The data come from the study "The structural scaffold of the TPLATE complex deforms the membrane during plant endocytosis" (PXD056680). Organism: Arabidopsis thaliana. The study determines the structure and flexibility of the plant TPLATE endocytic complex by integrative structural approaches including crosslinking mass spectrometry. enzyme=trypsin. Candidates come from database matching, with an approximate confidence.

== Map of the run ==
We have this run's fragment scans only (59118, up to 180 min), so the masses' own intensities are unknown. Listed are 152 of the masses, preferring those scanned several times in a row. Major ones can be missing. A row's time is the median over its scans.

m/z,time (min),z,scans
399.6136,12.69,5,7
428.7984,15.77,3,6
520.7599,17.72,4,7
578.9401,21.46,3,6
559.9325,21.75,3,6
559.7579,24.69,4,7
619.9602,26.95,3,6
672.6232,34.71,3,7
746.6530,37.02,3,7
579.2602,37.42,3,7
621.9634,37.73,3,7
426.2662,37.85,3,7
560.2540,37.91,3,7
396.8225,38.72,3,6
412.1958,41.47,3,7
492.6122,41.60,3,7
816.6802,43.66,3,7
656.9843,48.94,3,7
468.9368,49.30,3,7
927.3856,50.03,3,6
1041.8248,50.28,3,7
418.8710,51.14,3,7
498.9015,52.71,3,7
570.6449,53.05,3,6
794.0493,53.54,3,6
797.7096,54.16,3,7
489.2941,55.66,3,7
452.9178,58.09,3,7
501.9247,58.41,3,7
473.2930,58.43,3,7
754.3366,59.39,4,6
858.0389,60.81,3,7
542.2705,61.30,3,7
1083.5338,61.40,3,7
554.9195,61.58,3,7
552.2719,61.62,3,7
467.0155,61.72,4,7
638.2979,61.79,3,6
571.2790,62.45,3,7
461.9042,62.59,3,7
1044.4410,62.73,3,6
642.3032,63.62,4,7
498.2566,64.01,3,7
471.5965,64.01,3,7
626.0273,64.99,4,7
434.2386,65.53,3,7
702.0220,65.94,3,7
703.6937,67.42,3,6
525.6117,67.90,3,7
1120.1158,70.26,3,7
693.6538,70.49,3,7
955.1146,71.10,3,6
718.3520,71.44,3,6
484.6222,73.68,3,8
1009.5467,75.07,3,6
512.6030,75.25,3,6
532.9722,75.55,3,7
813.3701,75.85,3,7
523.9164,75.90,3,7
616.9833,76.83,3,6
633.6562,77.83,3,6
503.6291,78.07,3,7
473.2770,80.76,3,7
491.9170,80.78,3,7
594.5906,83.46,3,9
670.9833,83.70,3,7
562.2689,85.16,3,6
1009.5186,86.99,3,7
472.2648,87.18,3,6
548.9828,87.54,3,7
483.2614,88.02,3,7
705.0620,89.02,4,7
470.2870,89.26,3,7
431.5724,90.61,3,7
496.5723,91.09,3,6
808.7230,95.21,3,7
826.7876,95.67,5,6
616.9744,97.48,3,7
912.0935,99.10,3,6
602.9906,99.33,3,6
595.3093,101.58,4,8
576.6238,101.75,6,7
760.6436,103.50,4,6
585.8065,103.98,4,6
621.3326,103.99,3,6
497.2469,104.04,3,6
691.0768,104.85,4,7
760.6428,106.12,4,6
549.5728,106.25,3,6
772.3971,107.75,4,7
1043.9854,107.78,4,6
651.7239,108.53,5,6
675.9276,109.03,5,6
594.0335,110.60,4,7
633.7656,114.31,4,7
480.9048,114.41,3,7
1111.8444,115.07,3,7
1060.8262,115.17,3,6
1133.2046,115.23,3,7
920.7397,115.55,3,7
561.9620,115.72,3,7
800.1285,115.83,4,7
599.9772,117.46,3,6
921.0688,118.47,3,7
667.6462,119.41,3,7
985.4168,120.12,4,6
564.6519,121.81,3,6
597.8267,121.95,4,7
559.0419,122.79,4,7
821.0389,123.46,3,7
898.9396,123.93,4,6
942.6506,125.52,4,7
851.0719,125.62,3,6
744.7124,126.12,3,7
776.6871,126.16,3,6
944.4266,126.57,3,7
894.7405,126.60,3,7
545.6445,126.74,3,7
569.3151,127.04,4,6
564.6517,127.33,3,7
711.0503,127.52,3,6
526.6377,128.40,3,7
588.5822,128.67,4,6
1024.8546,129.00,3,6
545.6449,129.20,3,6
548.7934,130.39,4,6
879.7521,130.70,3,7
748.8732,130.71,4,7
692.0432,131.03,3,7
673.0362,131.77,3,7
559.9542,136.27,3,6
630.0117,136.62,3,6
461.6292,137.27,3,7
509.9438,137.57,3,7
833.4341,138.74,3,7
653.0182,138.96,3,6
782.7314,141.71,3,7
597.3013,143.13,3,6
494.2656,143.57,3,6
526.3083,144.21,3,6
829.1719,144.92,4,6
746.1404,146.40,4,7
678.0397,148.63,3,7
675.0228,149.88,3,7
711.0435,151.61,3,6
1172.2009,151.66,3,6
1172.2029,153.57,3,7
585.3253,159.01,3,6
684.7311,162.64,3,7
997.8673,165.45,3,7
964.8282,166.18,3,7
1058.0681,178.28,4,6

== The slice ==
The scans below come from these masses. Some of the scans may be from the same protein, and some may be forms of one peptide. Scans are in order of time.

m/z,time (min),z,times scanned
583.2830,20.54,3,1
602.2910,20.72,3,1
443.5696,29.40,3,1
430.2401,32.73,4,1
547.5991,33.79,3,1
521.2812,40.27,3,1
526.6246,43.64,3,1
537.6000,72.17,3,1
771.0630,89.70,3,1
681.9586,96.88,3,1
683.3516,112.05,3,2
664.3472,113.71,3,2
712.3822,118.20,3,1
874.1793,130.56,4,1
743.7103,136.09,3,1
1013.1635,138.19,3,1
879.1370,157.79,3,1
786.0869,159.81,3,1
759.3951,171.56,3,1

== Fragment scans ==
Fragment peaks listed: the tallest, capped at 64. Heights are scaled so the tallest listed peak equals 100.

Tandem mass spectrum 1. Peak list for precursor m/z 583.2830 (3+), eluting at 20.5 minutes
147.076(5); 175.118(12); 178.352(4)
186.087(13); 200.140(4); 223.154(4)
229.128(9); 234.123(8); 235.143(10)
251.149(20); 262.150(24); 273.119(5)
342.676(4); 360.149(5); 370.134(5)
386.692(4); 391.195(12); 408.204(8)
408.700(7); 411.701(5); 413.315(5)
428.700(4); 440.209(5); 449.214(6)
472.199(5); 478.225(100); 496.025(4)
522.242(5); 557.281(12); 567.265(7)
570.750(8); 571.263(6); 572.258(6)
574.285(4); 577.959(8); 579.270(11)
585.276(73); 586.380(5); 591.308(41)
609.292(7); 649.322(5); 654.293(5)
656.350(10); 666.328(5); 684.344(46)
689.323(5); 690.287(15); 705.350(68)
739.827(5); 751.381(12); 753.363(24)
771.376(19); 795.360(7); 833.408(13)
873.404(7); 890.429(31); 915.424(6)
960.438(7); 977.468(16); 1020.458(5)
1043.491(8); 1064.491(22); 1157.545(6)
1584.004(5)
Matches:
- LHGGGYVSSGQNLSESR | almost certain
Source protein: Pumilio homolog 2 (APUM2, Q9ZW06)
Ion assignments:
175.118 y1
186.087 GQ internal
223.154 a2
251.149 b2
262.150 y2
273.119 SGQ internal
342.676 b7²⁺
360.149 SSGQ internal
391.195 y3
408.204 y7-H2O²⁺
449.214 b10-H2O²⁺
478.225 y4
557.281 a6
567.265 b6-H2O
570.750 b12-NH3²⁺
574.285 y5-NH3
579.270 b12²⁺
585.276 b6
591.308 y5
656.350 a7
666.328 b7-H2O
684.344 b7
705.350 y6
753.363 b8-H2O
771.376 b8
833.408 y7
873.404 y8-NH3
890.429 y8
915.424 b10
960.438 y9-NH3
977.468 y9
1043.491 b11
1064.491 y10

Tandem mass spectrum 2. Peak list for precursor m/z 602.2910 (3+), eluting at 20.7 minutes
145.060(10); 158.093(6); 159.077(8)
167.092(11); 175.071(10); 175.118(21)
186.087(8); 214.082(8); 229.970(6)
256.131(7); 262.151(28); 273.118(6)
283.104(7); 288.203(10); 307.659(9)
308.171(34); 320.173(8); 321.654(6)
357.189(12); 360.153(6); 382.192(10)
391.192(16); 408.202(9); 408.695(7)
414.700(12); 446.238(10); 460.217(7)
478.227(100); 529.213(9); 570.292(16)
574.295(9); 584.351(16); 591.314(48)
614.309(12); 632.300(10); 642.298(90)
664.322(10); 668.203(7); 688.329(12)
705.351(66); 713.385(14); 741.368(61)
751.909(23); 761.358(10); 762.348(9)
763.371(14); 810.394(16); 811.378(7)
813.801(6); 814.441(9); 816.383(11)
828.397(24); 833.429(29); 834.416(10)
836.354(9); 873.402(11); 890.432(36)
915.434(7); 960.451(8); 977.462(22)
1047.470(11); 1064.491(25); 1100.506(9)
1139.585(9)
Matches:
- LH(cam)GGGYVSSGQNLSESR | about even
- (cam)-LHGGGYVSSGQNLSESR | less likely
Source protein: Pumilio homolog 2 (APUM2, Q9ZW06), if the peptide is right
Ion assignments (top candidate):
145.060 SG internal
158.093 y1-NH3
175.071 SS internal
175.118 y1
186.087 GQ internal
262.151 y2
273.118 SGQ internal
308.171 b2
321.654 b6²⁺
360.153 SSGQ internal
391.192 y3
408.202 y7-H2O²⁺
408.695 y7-NH3²⁺
414.700 b8²⁺
460.217 y4-H2O
478.227 y4
591.314 y5
642.298 b6
664.322 b13²⁺
688.329 y6-NH3
705.351 y6
741.368 b7
810.394 b8-H2O
816.383 y7-NH3
828.397 b8
873.402 y8-NH3
890.432 y8
915.434 b9
977.462 y9
1047.470 y10-NH3
1064.491 y10
1100.506 b11

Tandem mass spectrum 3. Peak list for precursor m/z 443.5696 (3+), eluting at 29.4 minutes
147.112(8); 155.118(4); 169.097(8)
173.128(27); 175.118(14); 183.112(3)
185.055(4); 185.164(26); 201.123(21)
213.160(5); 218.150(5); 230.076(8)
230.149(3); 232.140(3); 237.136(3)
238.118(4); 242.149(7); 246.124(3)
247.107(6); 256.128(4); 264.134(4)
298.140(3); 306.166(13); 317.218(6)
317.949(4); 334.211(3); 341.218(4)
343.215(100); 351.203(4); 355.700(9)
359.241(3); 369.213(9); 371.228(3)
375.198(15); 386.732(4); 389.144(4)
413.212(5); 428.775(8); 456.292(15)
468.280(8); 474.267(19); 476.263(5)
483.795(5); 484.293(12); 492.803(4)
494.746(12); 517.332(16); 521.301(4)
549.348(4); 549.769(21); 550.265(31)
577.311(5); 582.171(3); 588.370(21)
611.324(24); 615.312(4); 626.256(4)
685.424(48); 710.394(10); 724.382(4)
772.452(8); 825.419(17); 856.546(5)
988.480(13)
Matches:
- VLQYDVHVAER | almost certain
Source protein: Beta-adaptin-like protein A (BETAA-AD, Q9LDK9)
Ion assignments:
175.118 y1
185.164 a2
213.160 b2
306.166 y5²⁺
341.218 b3
355.700 y6²⁺
375.198 y3
413.212 y7²⁺
474.267 y4
494.746 y8²⁺
549.769 y9-H2O²⁺
550.265 y9-NH3²⁺
611.324 y5
615.312 y10²⁺
710.394 y6
825.419 y7
988.480 y8

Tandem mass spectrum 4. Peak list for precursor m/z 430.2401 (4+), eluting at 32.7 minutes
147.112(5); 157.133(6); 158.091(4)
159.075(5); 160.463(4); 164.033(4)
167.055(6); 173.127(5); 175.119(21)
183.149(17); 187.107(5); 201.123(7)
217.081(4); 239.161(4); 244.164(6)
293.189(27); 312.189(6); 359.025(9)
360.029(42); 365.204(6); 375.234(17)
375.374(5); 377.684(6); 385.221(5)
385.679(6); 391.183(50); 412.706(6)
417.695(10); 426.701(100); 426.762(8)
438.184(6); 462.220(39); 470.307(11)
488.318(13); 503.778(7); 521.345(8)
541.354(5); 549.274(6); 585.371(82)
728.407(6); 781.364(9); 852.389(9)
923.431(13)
Matches:
- RAHETGEAAPIPITVR | almost certain
Source protein: DNA replication licensing factor MCM5 (MCM5, O80786)
Ion assignments:
158.091 y1-NH3
159.075 TG internal
173.127 TV-CO internal
175.119 y1
201.123 TV internal
293.189 y5²⁺
312.189 PIT internal
365.204 b3
375.234 y3
391.183 b7²⁺
417.695 b8-H2O²⁺
426.701 b8²⁺
462.220 b9²⁺
470.307 y4-H2O
488.318 y4
585.371 y5
781.364 b7
852.389 b8
923.431 b9

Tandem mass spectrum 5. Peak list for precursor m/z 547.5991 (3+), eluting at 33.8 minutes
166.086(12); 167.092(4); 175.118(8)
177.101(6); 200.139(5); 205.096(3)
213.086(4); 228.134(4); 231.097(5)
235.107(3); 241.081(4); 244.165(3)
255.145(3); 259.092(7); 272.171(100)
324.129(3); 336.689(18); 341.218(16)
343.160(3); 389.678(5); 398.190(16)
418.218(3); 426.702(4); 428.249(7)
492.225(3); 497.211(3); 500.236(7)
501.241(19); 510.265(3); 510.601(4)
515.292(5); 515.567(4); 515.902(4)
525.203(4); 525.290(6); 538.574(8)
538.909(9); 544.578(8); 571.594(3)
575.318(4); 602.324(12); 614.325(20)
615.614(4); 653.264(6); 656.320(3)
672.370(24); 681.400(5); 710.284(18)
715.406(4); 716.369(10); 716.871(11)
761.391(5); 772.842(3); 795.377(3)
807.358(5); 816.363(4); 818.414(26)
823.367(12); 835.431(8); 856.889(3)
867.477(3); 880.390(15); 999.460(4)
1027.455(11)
Matches:
- (cam)-SNEHQGIGFLNDPR | about even
- SNEH(cam)QGIGFLNDPR | less likely
- SNE(cam)HQGIGFLNDPR | less likely
Source protein: Regulator of nonsense transcripts 1 homolog (UPF1, Q9FJR0), if the peptide is right
Ion assignments (top candidate):
175.118 y1
177.101 GF-CO internal
200.139 LN-CO internal
205.096 GF internal
213.086 DP internal
228.134 LN internal
255.145 y2-NH3
272.171 y2
343.160 LND internal
497.211 a4
501.241 y4
525.203 b4
614.325 y5
653.264 b5
710.284 b6
761.391 y6
795.377 a7
818.414 y7
823.367 b7
880.390 b8
999.460 a9
1027.455 b9

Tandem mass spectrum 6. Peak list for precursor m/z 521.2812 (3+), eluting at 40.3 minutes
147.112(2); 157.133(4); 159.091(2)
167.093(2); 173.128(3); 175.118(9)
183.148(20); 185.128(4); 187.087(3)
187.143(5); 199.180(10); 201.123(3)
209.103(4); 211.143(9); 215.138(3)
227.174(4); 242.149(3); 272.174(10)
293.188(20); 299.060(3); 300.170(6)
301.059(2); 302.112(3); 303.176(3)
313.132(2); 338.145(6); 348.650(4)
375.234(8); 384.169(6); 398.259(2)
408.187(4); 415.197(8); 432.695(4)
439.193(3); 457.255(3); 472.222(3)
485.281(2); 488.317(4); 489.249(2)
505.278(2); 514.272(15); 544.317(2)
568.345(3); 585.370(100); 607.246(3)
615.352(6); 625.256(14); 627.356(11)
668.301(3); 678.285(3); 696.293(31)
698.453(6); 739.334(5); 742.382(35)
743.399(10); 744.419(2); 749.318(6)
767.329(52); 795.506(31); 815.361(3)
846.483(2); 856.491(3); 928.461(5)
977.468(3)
Against scan 4, this peptide measures about 156.11 Da lighter. Shared peaks include scan 4's y1, y3, y4, y5 and y5²⁺. Shifted by that mass, divided by the ion's charge: scan 4's b7 to 625.256 (b6 here), b7²⁺ to 313.132 (b6²⁺ here), b8 to 696.293 (b7 here), b8²⁺ to 348.650 (b7²⁺ here), b9 to 767.329 (b8 here).
Matches:
- AHETGEAAPIPITVR | almost certain
Source protein: DNA replication licensing factor MCM5 (MCM5, O80786)
Ion assignments:
173.128 TV-CO internal
175.118 y1
183.148 PI-CO internal
187.143 IT-CO internal
201.123 TV internal
209.103 b2
211.143 PI internal
215.138 IT internal
293.188 y5²⁺
313.132 b6²⁺
338.145 b3
348.650 b7²⁺
375.234 y3
384.169 b8²⁺
398.259 y7²⁺
432.695 b9²⁺
439.193 b4
488.317 y4
568.345 y5-NH3
585.370 y5
607.246 b6-H2O
625.256 b6
668.301 a7
678.285 b7-H2O
696.293 b7
698.453 y6
739.334 a8
749.318 b8-H2O
767.329 b8
795.506 y7
977.468 b10

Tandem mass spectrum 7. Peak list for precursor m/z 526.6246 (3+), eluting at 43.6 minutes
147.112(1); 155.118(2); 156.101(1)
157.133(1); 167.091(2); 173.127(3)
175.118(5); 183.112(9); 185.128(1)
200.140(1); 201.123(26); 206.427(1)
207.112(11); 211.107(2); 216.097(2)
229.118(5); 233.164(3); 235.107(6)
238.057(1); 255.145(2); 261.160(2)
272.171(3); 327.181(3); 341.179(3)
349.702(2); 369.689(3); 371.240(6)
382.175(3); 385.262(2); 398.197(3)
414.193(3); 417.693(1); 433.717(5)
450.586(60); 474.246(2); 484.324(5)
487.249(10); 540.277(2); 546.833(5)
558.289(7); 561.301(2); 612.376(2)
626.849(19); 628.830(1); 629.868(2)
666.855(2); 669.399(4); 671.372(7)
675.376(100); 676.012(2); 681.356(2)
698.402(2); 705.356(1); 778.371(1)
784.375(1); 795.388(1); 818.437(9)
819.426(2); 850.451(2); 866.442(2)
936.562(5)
Matches:
- EVPC(cam)RPGLGGAIVPR | almost certain
Source protein: DNA replication licensing factor MCM5 (MCM5, O80786)
Ion assignments:
157.133 AI-CO internal
175.118 y1
185.128 AI internal
201.123 a2
211.107 b2-H2O
229.118 b2
255.145 y2-NH3
272.171 y2
371.240 y3
414.193 PC(cam)R internal
450.586 y13³⁺
484.324 y4
546.833 y11²⁺
612.376 y6
626.849 y12²⁺
666.855 y13-NH3²⁺
669.399 y7
675.376 y13²⁺
778.371 b7-H2O
936.562 y10

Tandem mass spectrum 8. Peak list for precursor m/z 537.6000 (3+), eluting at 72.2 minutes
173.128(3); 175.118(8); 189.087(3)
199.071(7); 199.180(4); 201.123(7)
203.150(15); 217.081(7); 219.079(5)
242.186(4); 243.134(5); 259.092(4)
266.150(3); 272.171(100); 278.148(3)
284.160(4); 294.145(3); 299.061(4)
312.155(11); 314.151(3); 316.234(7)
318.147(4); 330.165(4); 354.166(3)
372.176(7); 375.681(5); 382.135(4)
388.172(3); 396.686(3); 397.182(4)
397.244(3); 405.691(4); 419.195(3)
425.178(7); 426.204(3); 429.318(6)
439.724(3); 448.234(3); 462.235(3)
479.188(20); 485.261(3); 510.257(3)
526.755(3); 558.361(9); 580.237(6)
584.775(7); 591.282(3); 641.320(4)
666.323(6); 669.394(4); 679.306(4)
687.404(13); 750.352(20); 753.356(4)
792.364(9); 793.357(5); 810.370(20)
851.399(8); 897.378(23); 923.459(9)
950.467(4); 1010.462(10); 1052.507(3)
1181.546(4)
Matches:
- ESILSMVTPHEDPR | almost certain
Source protein: RBR-type E3 ubiquitin transferase (AXX17_At5g59710, A0A178U9G7)
Ion assignments:
173.128 SI-CO internal
175.118 y1
189.087 a2
199.071 b2-H2O
201.123 SI internal
217.081 b2
219.079 SM internal
272.171 y2
312.155 b3-H2O
318.147 y5-H2O²⁺
330.165 b3
375.681 y6²⁺
382.135 HED internal
419.195 SMVT internal
426.204 y7²⁺
479.188 PHED internal
584.775 y10²⁺
641.320 y11²⁺
750.352 y6
851.399 y7
950.467 y8

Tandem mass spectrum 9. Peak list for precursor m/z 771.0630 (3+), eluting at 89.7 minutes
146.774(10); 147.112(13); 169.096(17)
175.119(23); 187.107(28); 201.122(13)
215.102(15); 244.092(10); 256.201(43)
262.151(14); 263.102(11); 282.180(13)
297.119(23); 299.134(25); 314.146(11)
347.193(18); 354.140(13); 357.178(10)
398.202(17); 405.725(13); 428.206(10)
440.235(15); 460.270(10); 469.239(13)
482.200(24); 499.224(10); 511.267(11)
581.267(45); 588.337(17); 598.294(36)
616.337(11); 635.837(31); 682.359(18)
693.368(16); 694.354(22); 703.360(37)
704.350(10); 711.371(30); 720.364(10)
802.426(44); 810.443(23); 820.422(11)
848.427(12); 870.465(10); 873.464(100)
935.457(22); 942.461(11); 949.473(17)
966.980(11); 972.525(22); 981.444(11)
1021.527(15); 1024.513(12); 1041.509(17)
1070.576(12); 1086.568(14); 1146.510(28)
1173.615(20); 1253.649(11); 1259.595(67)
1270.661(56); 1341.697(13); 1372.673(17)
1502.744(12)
Matches:
- QGQGQVLVC(cam)APSNVAVDQLAEK | almost certain
Source protein: Regulator of nonsense transcripts 1 homolog (UPF1, Q9FJR0)
Ion assignments:
147.112 y1
169.096 AP internal
187.107 VD-CO internal
215.102 VD internal
244.092 DQ internal
297.119 b3-NH3
299.134 PSN internal
314.146 b3
347.193 y3
354.140 b4-NH3
357.178 DQL internal
398.202 PSNV internal
460.270 y4
469.239 PSNVA internal
482.200 b5-NH3
499.224 b5
581.267 b6-NH3
588.337 y5
598.294 b6
635.837 y12²⁺
693.368 b7-H2O
694.354 b7-NH3
703.360 y6
711.371 b7
802.426 y7
810.443 b8
848.427 y16-H2O²⁺
873.464 y8
972.525 y9
1041.509 b10
1086.568 y10
1173.615 y11
1253.649 y12-NH3
1270.661 y12
1341.697 y13

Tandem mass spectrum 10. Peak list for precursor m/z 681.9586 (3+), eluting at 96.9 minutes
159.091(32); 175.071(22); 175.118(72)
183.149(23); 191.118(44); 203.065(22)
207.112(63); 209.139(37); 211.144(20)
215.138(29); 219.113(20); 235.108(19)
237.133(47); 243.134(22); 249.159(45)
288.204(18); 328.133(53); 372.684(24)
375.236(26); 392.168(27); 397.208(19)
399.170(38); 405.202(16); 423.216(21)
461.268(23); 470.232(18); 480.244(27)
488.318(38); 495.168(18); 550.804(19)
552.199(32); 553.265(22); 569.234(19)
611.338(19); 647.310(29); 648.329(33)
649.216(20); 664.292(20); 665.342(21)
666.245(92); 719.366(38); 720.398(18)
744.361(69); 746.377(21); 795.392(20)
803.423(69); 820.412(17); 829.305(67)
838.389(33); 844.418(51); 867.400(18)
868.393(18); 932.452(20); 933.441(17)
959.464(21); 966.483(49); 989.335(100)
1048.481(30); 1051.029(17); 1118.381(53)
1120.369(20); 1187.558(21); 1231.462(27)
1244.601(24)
Matches:
- DSPLGETILEC(cam)YNC(cam)GC(cam)R | almost certain
Source protein: Regulator of nonsense transcripts 1 homolog (UPF1, Q9FJR0)
Ion assignments:
175.071 a2
175.118 y1
203.065 b2
392.168 y3
397.208 PLGE internal
495.168 y7²⁺
552.199 y4
611.338 PLGETI internal
649.216 y5-NH3
666.245 y5
795.392 b8-H2O
829.305 y6
989.335 y7
1118.381 y8
1231.462 y9

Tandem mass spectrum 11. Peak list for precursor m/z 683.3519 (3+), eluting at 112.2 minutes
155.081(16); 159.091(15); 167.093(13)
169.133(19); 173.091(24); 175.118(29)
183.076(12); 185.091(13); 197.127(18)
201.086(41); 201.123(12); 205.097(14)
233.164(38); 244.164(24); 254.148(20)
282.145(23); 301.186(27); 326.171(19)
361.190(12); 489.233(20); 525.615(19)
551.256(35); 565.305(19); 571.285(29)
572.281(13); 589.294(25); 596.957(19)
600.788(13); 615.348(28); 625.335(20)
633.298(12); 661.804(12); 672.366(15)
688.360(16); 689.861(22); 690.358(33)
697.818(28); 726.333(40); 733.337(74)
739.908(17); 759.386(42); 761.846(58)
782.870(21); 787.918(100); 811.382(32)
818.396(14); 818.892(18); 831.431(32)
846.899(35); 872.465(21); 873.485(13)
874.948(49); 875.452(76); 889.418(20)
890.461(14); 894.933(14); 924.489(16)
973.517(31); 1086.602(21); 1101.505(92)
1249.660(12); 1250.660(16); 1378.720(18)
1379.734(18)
Matches:
- EAVSSPVEYLTLH(cam)YQVR | highly likely
Source protein: Regulator of nonsense transcripts 1 homolog (UPF1, Q9FJR0)
Ion assignments:
173.091 a2
175.118 y1
183.076 b2-H2O
201.086 b2
282.145 b3-H2O
326.171 PVE internal
489.233 PVEY internal
565.305 y4
572.281 TLH(cam)Y internal
625.335 y9²⁺
689.861 y10²⁺
690.358 y10²⁺ isotope
759.386 y5
787.918 y12²⁺
831.431 y13²⁺
872.465 y6
874.948 y14²⁺
875.452 y14²⁺ isotope
924.489 y15²⁺
973.517 y7
1086.602 y8
1249.660 y9
1250.660 y9 isotope
1378.720 y10
1379.734 y10 isotope

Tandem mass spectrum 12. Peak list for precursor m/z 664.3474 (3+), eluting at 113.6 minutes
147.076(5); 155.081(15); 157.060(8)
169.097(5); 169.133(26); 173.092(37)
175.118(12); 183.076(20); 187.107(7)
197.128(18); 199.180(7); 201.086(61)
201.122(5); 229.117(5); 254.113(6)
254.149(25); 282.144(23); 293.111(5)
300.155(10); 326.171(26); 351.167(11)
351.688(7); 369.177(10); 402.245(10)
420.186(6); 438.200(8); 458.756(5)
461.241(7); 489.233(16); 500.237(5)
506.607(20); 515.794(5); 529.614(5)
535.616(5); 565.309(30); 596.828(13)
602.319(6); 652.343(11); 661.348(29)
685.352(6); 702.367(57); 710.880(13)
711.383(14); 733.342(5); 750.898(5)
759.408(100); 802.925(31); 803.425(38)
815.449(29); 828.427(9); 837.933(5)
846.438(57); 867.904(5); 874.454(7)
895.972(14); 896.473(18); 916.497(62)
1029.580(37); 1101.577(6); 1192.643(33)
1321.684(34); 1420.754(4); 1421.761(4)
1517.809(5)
Against scan 11, the neutral mass is about 57.01 Da lighter. Shared peaks include that scan's b2, y1 and y4. Shifted by that mass: scan 11's y5 to 702.367, y6 to 815.449, y7 to 916.497, y8 to 1029.580, y9 to 1192.643.
Matches:
- EAVSSPVEYLTLHYQVR | almost certain
Source protein: Regulator of nonsense transcripts 1 homolog (UPF1, Q9FJR0)
Ion assignments:
169.097 VS-H2O internal
169.133 PV-CO internal
173.092 a2
175.118 y1
183.076 b2-H2O
187.107 VS internal
197.128 PV internal
201.086 b2
201.122 VE-CO internal
229.117 VE internal
282.144 b3-H2O
293.111 EY internal
300.155 b3
326.171 PVE internal
351.688 y5²⁺
369.177 b4-H2O
402.245 y3
458.756 y7²⁺
489.233 PVEY internal
565.309 y4
596.828 y9²⁺
602.319 PVEYL internal
652.343 y10-H2O²⁺
661.348 y10²⁺
702.367 y5
710.880 y11²⁺
711.383 y11²⁺ isotope
750.898 y12-NH3²⁺
759.408 y12²⁺
802.925 y13²⁺
803.425 y13²⁺ isotope
815.449 y6
837.933 y14-NH3²⁺
846.438 y14²⁺
895.972 y15²⁺
896.473 y15²⁺ isotope
916.497 y7
1029.580 y8
1192.643 y9
1321.684 y10
1420.754 y11
1421.761 y11 isotope
1517.809 y12

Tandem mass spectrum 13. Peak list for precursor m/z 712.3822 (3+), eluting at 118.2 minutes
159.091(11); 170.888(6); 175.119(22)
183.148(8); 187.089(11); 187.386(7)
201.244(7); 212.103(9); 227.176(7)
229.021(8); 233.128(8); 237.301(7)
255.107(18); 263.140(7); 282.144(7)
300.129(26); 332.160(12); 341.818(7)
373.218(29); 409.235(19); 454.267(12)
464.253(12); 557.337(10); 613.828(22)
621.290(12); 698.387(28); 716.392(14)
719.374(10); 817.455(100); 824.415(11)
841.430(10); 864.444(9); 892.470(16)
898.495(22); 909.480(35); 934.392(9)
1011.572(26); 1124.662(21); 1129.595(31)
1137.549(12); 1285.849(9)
Matches:
- (cam)-VPLSPFPGGPPSQPYAIPTR | less likely
Source protein: Regulator of nonsense transcripts 1 homolog (UPF1, Q9FJR0), if the peptide is right
Ion assignments:
175.119 y1
212.103 PGG internal
282.144 PPS internal
332.160 SPF internal
373.218 y3
409.235 y7²⁺
454.267 b4
464.253 y8-H2O²⁺
557.337 y5
613.828 y11²⁺
698.387 b6
719.374 y14²⁺
817.455 y7
841.430 y16²⁺
909.480 b9
1129.595 y10

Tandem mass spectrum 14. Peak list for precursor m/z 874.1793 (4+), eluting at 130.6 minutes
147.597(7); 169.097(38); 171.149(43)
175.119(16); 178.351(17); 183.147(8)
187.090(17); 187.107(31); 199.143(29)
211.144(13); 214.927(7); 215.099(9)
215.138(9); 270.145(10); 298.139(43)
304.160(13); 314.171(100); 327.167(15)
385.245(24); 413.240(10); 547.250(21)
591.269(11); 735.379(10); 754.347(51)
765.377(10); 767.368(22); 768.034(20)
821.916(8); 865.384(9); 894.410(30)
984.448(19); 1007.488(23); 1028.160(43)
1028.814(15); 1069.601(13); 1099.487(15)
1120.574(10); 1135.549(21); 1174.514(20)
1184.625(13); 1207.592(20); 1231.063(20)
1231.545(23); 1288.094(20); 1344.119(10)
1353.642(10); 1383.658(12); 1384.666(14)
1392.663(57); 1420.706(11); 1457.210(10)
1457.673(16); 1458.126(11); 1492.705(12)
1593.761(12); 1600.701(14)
Matches:
- VVDVPAEPLLLTYRPDDGLTTEDTEPSHEER | almost certain
Source protein: Putative clathrin assembly protein At2g01600 (At2g01600, Q8LBH2)
Ion assignments:
169.097 PA internal
171.149 a2
175.119 y1
183.147 PL-CO internal
199.143 b2
211.144 PL internal
215.138 LT internal
298.139 PAE internal
304.160 y2
314.171 b3
385.245 a4
413.240 b4
754.347 y6
865.384 y7-H2O
984.448 y8
1174.514 y20²⁺
1231.063 y21²⁺
1344.119 y23²⁺
1383.658 y24-H2O²⁺
1392.663 y24²⁺
1457.210 y25²⁺
1492.705 y26²⁺
1600.701 y14

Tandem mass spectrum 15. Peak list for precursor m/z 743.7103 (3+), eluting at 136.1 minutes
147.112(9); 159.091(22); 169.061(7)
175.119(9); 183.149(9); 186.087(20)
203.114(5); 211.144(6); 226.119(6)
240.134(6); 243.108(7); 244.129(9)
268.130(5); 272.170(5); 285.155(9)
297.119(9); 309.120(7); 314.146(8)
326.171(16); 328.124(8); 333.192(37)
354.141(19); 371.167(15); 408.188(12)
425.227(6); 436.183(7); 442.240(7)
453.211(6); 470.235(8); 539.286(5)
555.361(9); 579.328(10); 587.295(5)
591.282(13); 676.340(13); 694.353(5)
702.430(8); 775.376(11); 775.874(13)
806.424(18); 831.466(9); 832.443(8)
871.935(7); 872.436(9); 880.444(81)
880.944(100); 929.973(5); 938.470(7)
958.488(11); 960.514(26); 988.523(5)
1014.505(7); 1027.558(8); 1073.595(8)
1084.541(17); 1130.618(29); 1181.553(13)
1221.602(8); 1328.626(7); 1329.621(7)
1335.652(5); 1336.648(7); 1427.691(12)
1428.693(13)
Matches:
- ANQGVPIDVNHGFSVDFVWK | almost certain
Source protein: Regulator of nonsense transcripts 1 homolog (UPF1, Q9FJR0)
Ion assignments:
147.112 y1
159.091 imm(W)
169.061 b2-NH3
183.149 PI-CO internal
186.087 b2
211.144 PI internal
243.108 NQ internal
285.155 QGV internal
297.119 b3-NH3
314.146 b3
326.171 PID internal
333.192 y2
354.141 b4-NH3
371.167 b4
442.240 a5
453.211 b5-NH3
470.235 b5
579.328 y4
676.340 y5-H2O
694.353 y5
775.376 y13²⁺
775.874 y13²⁺ isotope
871.935 y15-NH3²⁺
872.436 y15-NH3²⁺ isotope
929.973 y16²⁺
958.488 y17²⁺
1084.541 y9
1221.602 y10
1335.652 y11
1336.648 y11 isotope

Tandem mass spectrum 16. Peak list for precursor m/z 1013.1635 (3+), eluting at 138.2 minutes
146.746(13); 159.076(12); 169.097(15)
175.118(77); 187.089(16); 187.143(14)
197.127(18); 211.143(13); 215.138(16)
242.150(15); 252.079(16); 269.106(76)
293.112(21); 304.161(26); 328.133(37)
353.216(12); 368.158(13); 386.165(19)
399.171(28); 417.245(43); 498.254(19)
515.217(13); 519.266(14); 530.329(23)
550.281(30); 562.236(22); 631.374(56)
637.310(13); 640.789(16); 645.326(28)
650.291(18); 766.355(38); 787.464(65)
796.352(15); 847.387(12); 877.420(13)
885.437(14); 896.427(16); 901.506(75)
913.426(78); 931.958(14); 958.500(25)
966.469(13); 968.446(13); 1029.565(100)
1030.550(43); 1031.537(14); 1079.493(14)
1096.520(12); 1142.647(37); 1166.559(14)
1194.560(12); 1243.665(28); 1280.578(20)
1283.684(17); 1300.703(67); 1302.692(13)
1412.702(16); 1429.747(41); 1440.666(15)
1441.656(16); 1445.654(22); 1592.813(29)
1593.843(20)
Matches:
- MHPALSEFPSNSFYEGTLQNGVTIIER | almost certain
Source protein: Regulator of nonsense transcripts 1 homolog (UPF1, Q9FJR0)
Ion assignments:
159.076 GT internal
169.097 PA internal
175.118 y1
187.143 TL-CO internal
197.127 TL-H2O internal
215.138 TL internal
242.150 LQ internal
269.106 b2
293.112 YE internal
304.161 y2
386.165 PSNS internal
417.245 y3
498.254 PALSE internal
530.329 y4
550.281 b5
631.374 y5
637.310 b6
640.789 b12-H2O²⁺
645.326 PALSEF internal
766.355 b7
787.464 y7
796.352 b14-NH3²⁺
901.506 y8
913.426 b8
1029.565 y9
1079.493 b10-H2O
1142.647 y10
1280.578 b12-H2O
1283.684 y12-NH3
1300.703 y12
1429.747 y13
1445.654 b13
1592.813 y14

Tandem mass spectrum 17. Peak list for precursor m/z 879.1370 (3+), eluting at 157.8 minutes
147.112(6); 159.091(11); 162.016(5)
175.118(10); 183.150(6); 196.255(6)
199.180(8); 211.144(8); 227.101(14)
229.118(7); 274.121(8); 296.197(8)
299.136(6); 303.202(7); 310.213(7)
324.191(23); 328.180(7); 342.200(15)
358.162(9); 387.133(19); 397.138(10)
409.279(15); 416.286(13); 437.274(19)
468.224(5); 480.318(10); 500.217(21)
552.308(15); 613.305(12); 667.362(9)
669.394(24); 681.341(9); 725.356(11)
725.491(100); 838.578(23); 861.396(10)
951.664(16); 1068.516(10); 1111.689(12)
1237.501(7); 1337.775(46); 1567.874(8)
Matches:
- (pyro)-QVLIDESTQATEPEC(cam)LIPLVLGVK | almost certain
Source protein: Regulator of nonsense transcripts 1 homolog (UPF1, Q9FJR0)
Ion assignments:
147.112 y1
183.150 IP-CO internal
211.144 IP internal
227.101 EP internal
229.118 ID internal
274.121 C(cam)L internal
296.197 a3
303.202 y3
310.213 PLV internal
324.191 b3
342.200 LID internal
358.162 IDE internal
387.133 PEC(cam) internal
409.279 a4
416.286 y4
437.274 b4
480.318 PLVLG internal
500.217 PEC(cam)L internal
669.394 y12²⁺
681.341 b6
725.491 y7
838.578 y8
951.664 y9
1068.516 b10
1111.689 y10
1337.775 y12
1567.874 y14

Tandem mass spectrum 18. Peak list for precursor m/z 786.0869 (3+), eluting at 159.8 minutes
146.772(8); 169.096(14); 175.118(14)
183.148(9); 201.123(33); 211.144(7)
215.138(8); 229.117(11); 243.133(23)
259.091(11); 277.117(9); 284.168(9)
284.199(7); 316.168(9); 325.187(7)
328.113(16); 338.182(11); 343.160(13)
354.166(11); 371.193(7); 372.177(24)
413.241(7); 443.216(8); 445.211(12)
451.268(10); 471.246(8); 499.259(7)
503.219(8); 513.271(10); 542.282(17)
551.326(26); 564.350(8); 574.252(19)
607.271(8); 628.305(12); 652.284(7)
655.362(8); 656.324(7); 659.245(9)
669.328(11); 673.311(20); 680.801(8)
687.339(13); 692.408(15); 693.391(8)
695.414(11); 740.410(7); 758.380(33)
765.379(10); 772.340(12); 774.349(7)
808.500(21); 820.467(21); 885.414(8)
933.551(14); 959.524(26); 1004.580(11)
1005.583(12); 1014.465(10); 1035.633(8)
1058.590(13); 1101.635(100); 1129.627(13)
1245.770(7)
Matches:
- DLDGEELLEQLPALQQLLYR | almost certain
Source protein: Putative clathrin assembly protein At2g01600 (At2g01600, Q8LBH2)
Ion assignments:
175.118 y1
201.123 a2
229.117 b2
338.182 y2
354.166 EEL-H2O internal
371.193 LEQ internal
372.177 EEL internal
451.268 y3
551.326 y9²⁺
564.350 y4
659.245 b6
692.408 y5
772.340 b7
820.467 y6
885.414 b8
933.551 y7
1004.580 y8
1005.583 y8 isotope
1014.465 b9
1101.635 y9

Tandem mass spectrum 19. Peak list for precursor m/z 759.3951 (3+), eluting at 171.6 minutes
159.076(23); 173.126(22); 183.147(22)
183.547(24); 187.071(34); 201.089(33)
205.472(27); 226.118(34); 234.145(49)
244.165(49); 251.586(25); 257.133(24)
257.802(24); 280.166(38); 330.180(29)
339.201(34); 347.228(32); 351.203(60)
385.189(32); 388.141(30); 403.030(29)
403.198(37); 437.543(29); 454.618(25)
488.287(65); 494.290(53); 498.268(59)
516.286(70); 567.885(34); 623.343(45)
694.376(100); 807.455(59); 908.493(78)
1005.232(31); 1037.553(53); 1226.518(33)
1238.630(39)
Matches:
- DANSPAGLLSIAEETLAEFLSK | highly likely
Source protein: Homeobox-leucine zipper protein REVOLUTA (REV, Q9SE43)
Ion assignments:
159.076 a2
187.071 b2
226.118 PAG internal
234.145 y2
339.201 PAGL internal
347.228 y3
388.141 b4
494.290 y4
623.343 y5
694.376 y6
807.455 y7
908.493 y8
1037.553 y9

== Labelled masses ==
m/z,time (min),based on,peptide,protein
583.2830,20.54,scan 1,LHGGGYVSSGQNLSESR,APUM2
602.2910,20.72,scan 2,LH(cam)GGGYVSSGQNLSESR (only a guess),"APUM2, if the peptide is right"
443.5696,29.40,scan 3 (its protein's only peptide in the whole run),VLQYDVHVAER,BETAA-AD (rests on one peptide)
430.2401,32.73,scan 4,RAHETGEAAPIPITVR,MCM5
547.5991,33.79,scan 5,(cam)-SNEHQGIGFLNDPR (only a guess),"UPF1, if the peptide is right"
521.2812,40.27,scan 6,AHETGEAAPIPITVR,MCM5
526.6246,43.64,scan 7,EVPC(cam)RPGLGGAIVPR,MCM5
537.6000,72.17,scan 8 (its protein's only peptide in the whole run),ESILSMVTPHEDPR,RBR-type E3 ubiquitin transferase (A0A178U9G7) (rests on one peptide)
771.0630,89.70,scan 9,QGQGQVLVC(cam)APSNVAVDQLAEK,UPF1
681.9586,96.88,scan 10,DSPLGETILEC(cam)YNC(cam)GC(cam)R,UPF1
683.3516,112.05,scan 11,EAVSSPVEYLTLH(cam)YQVR,UPF1
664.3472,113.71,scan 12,EAVSSPVEYLTLHYQVR,UPF1
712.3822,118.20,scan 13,(cam)-VPLSPFPGGPPSQPYAIPTR (only a guess),"UPF1, if the peptide is right"
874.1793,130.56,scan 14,VVDVPAEPLLLTYRPDDGLTTEDTEPSHEER,At2g01600
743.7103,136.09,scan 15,ANQGVPIDVNHGFSVDFVWK,UPF1
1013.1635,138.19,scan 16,MHPALSEFPSNSFYEGTLQNGVTIIER,UPF1
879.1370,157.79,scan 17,(pyro)-QVLIDESTQATEPEC(cam)LIPLVLGVK,UPF1
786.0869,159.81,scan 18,DLDGEELLEQLPALQQLLYR,At2g01600
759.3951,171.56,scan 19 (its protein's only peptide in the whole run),DANSPAGLLSIAEETLAEFLSK,REV (rests on one peptide)

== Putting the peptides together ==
- Scans 4, 6 and 7: 3 peptides of DNA replication licensing factor MCM5 (MCM5, O80786). These scans cover residues 177-191 and 591-606 of its 727 residues.
- Scans 9, 10, 11, 12, 15, 16 and 17: 6 peptides of Regulator of nonsense transcripts 1 homolog (UPF1, Q9FJR0). These scans cover residues 192-208, 415-434, 530-551, 568-584, 652-675 and 724-750 of its 1254 residues. Scans 5 and 13 may belong here too.
- Scans 14 and 18: 2 peptides of Putative clathrin assembly protein At2g01600 (At2g01600, Q8LBH2). These scans cover residues 182-201 and 313-343 of its 571 residues.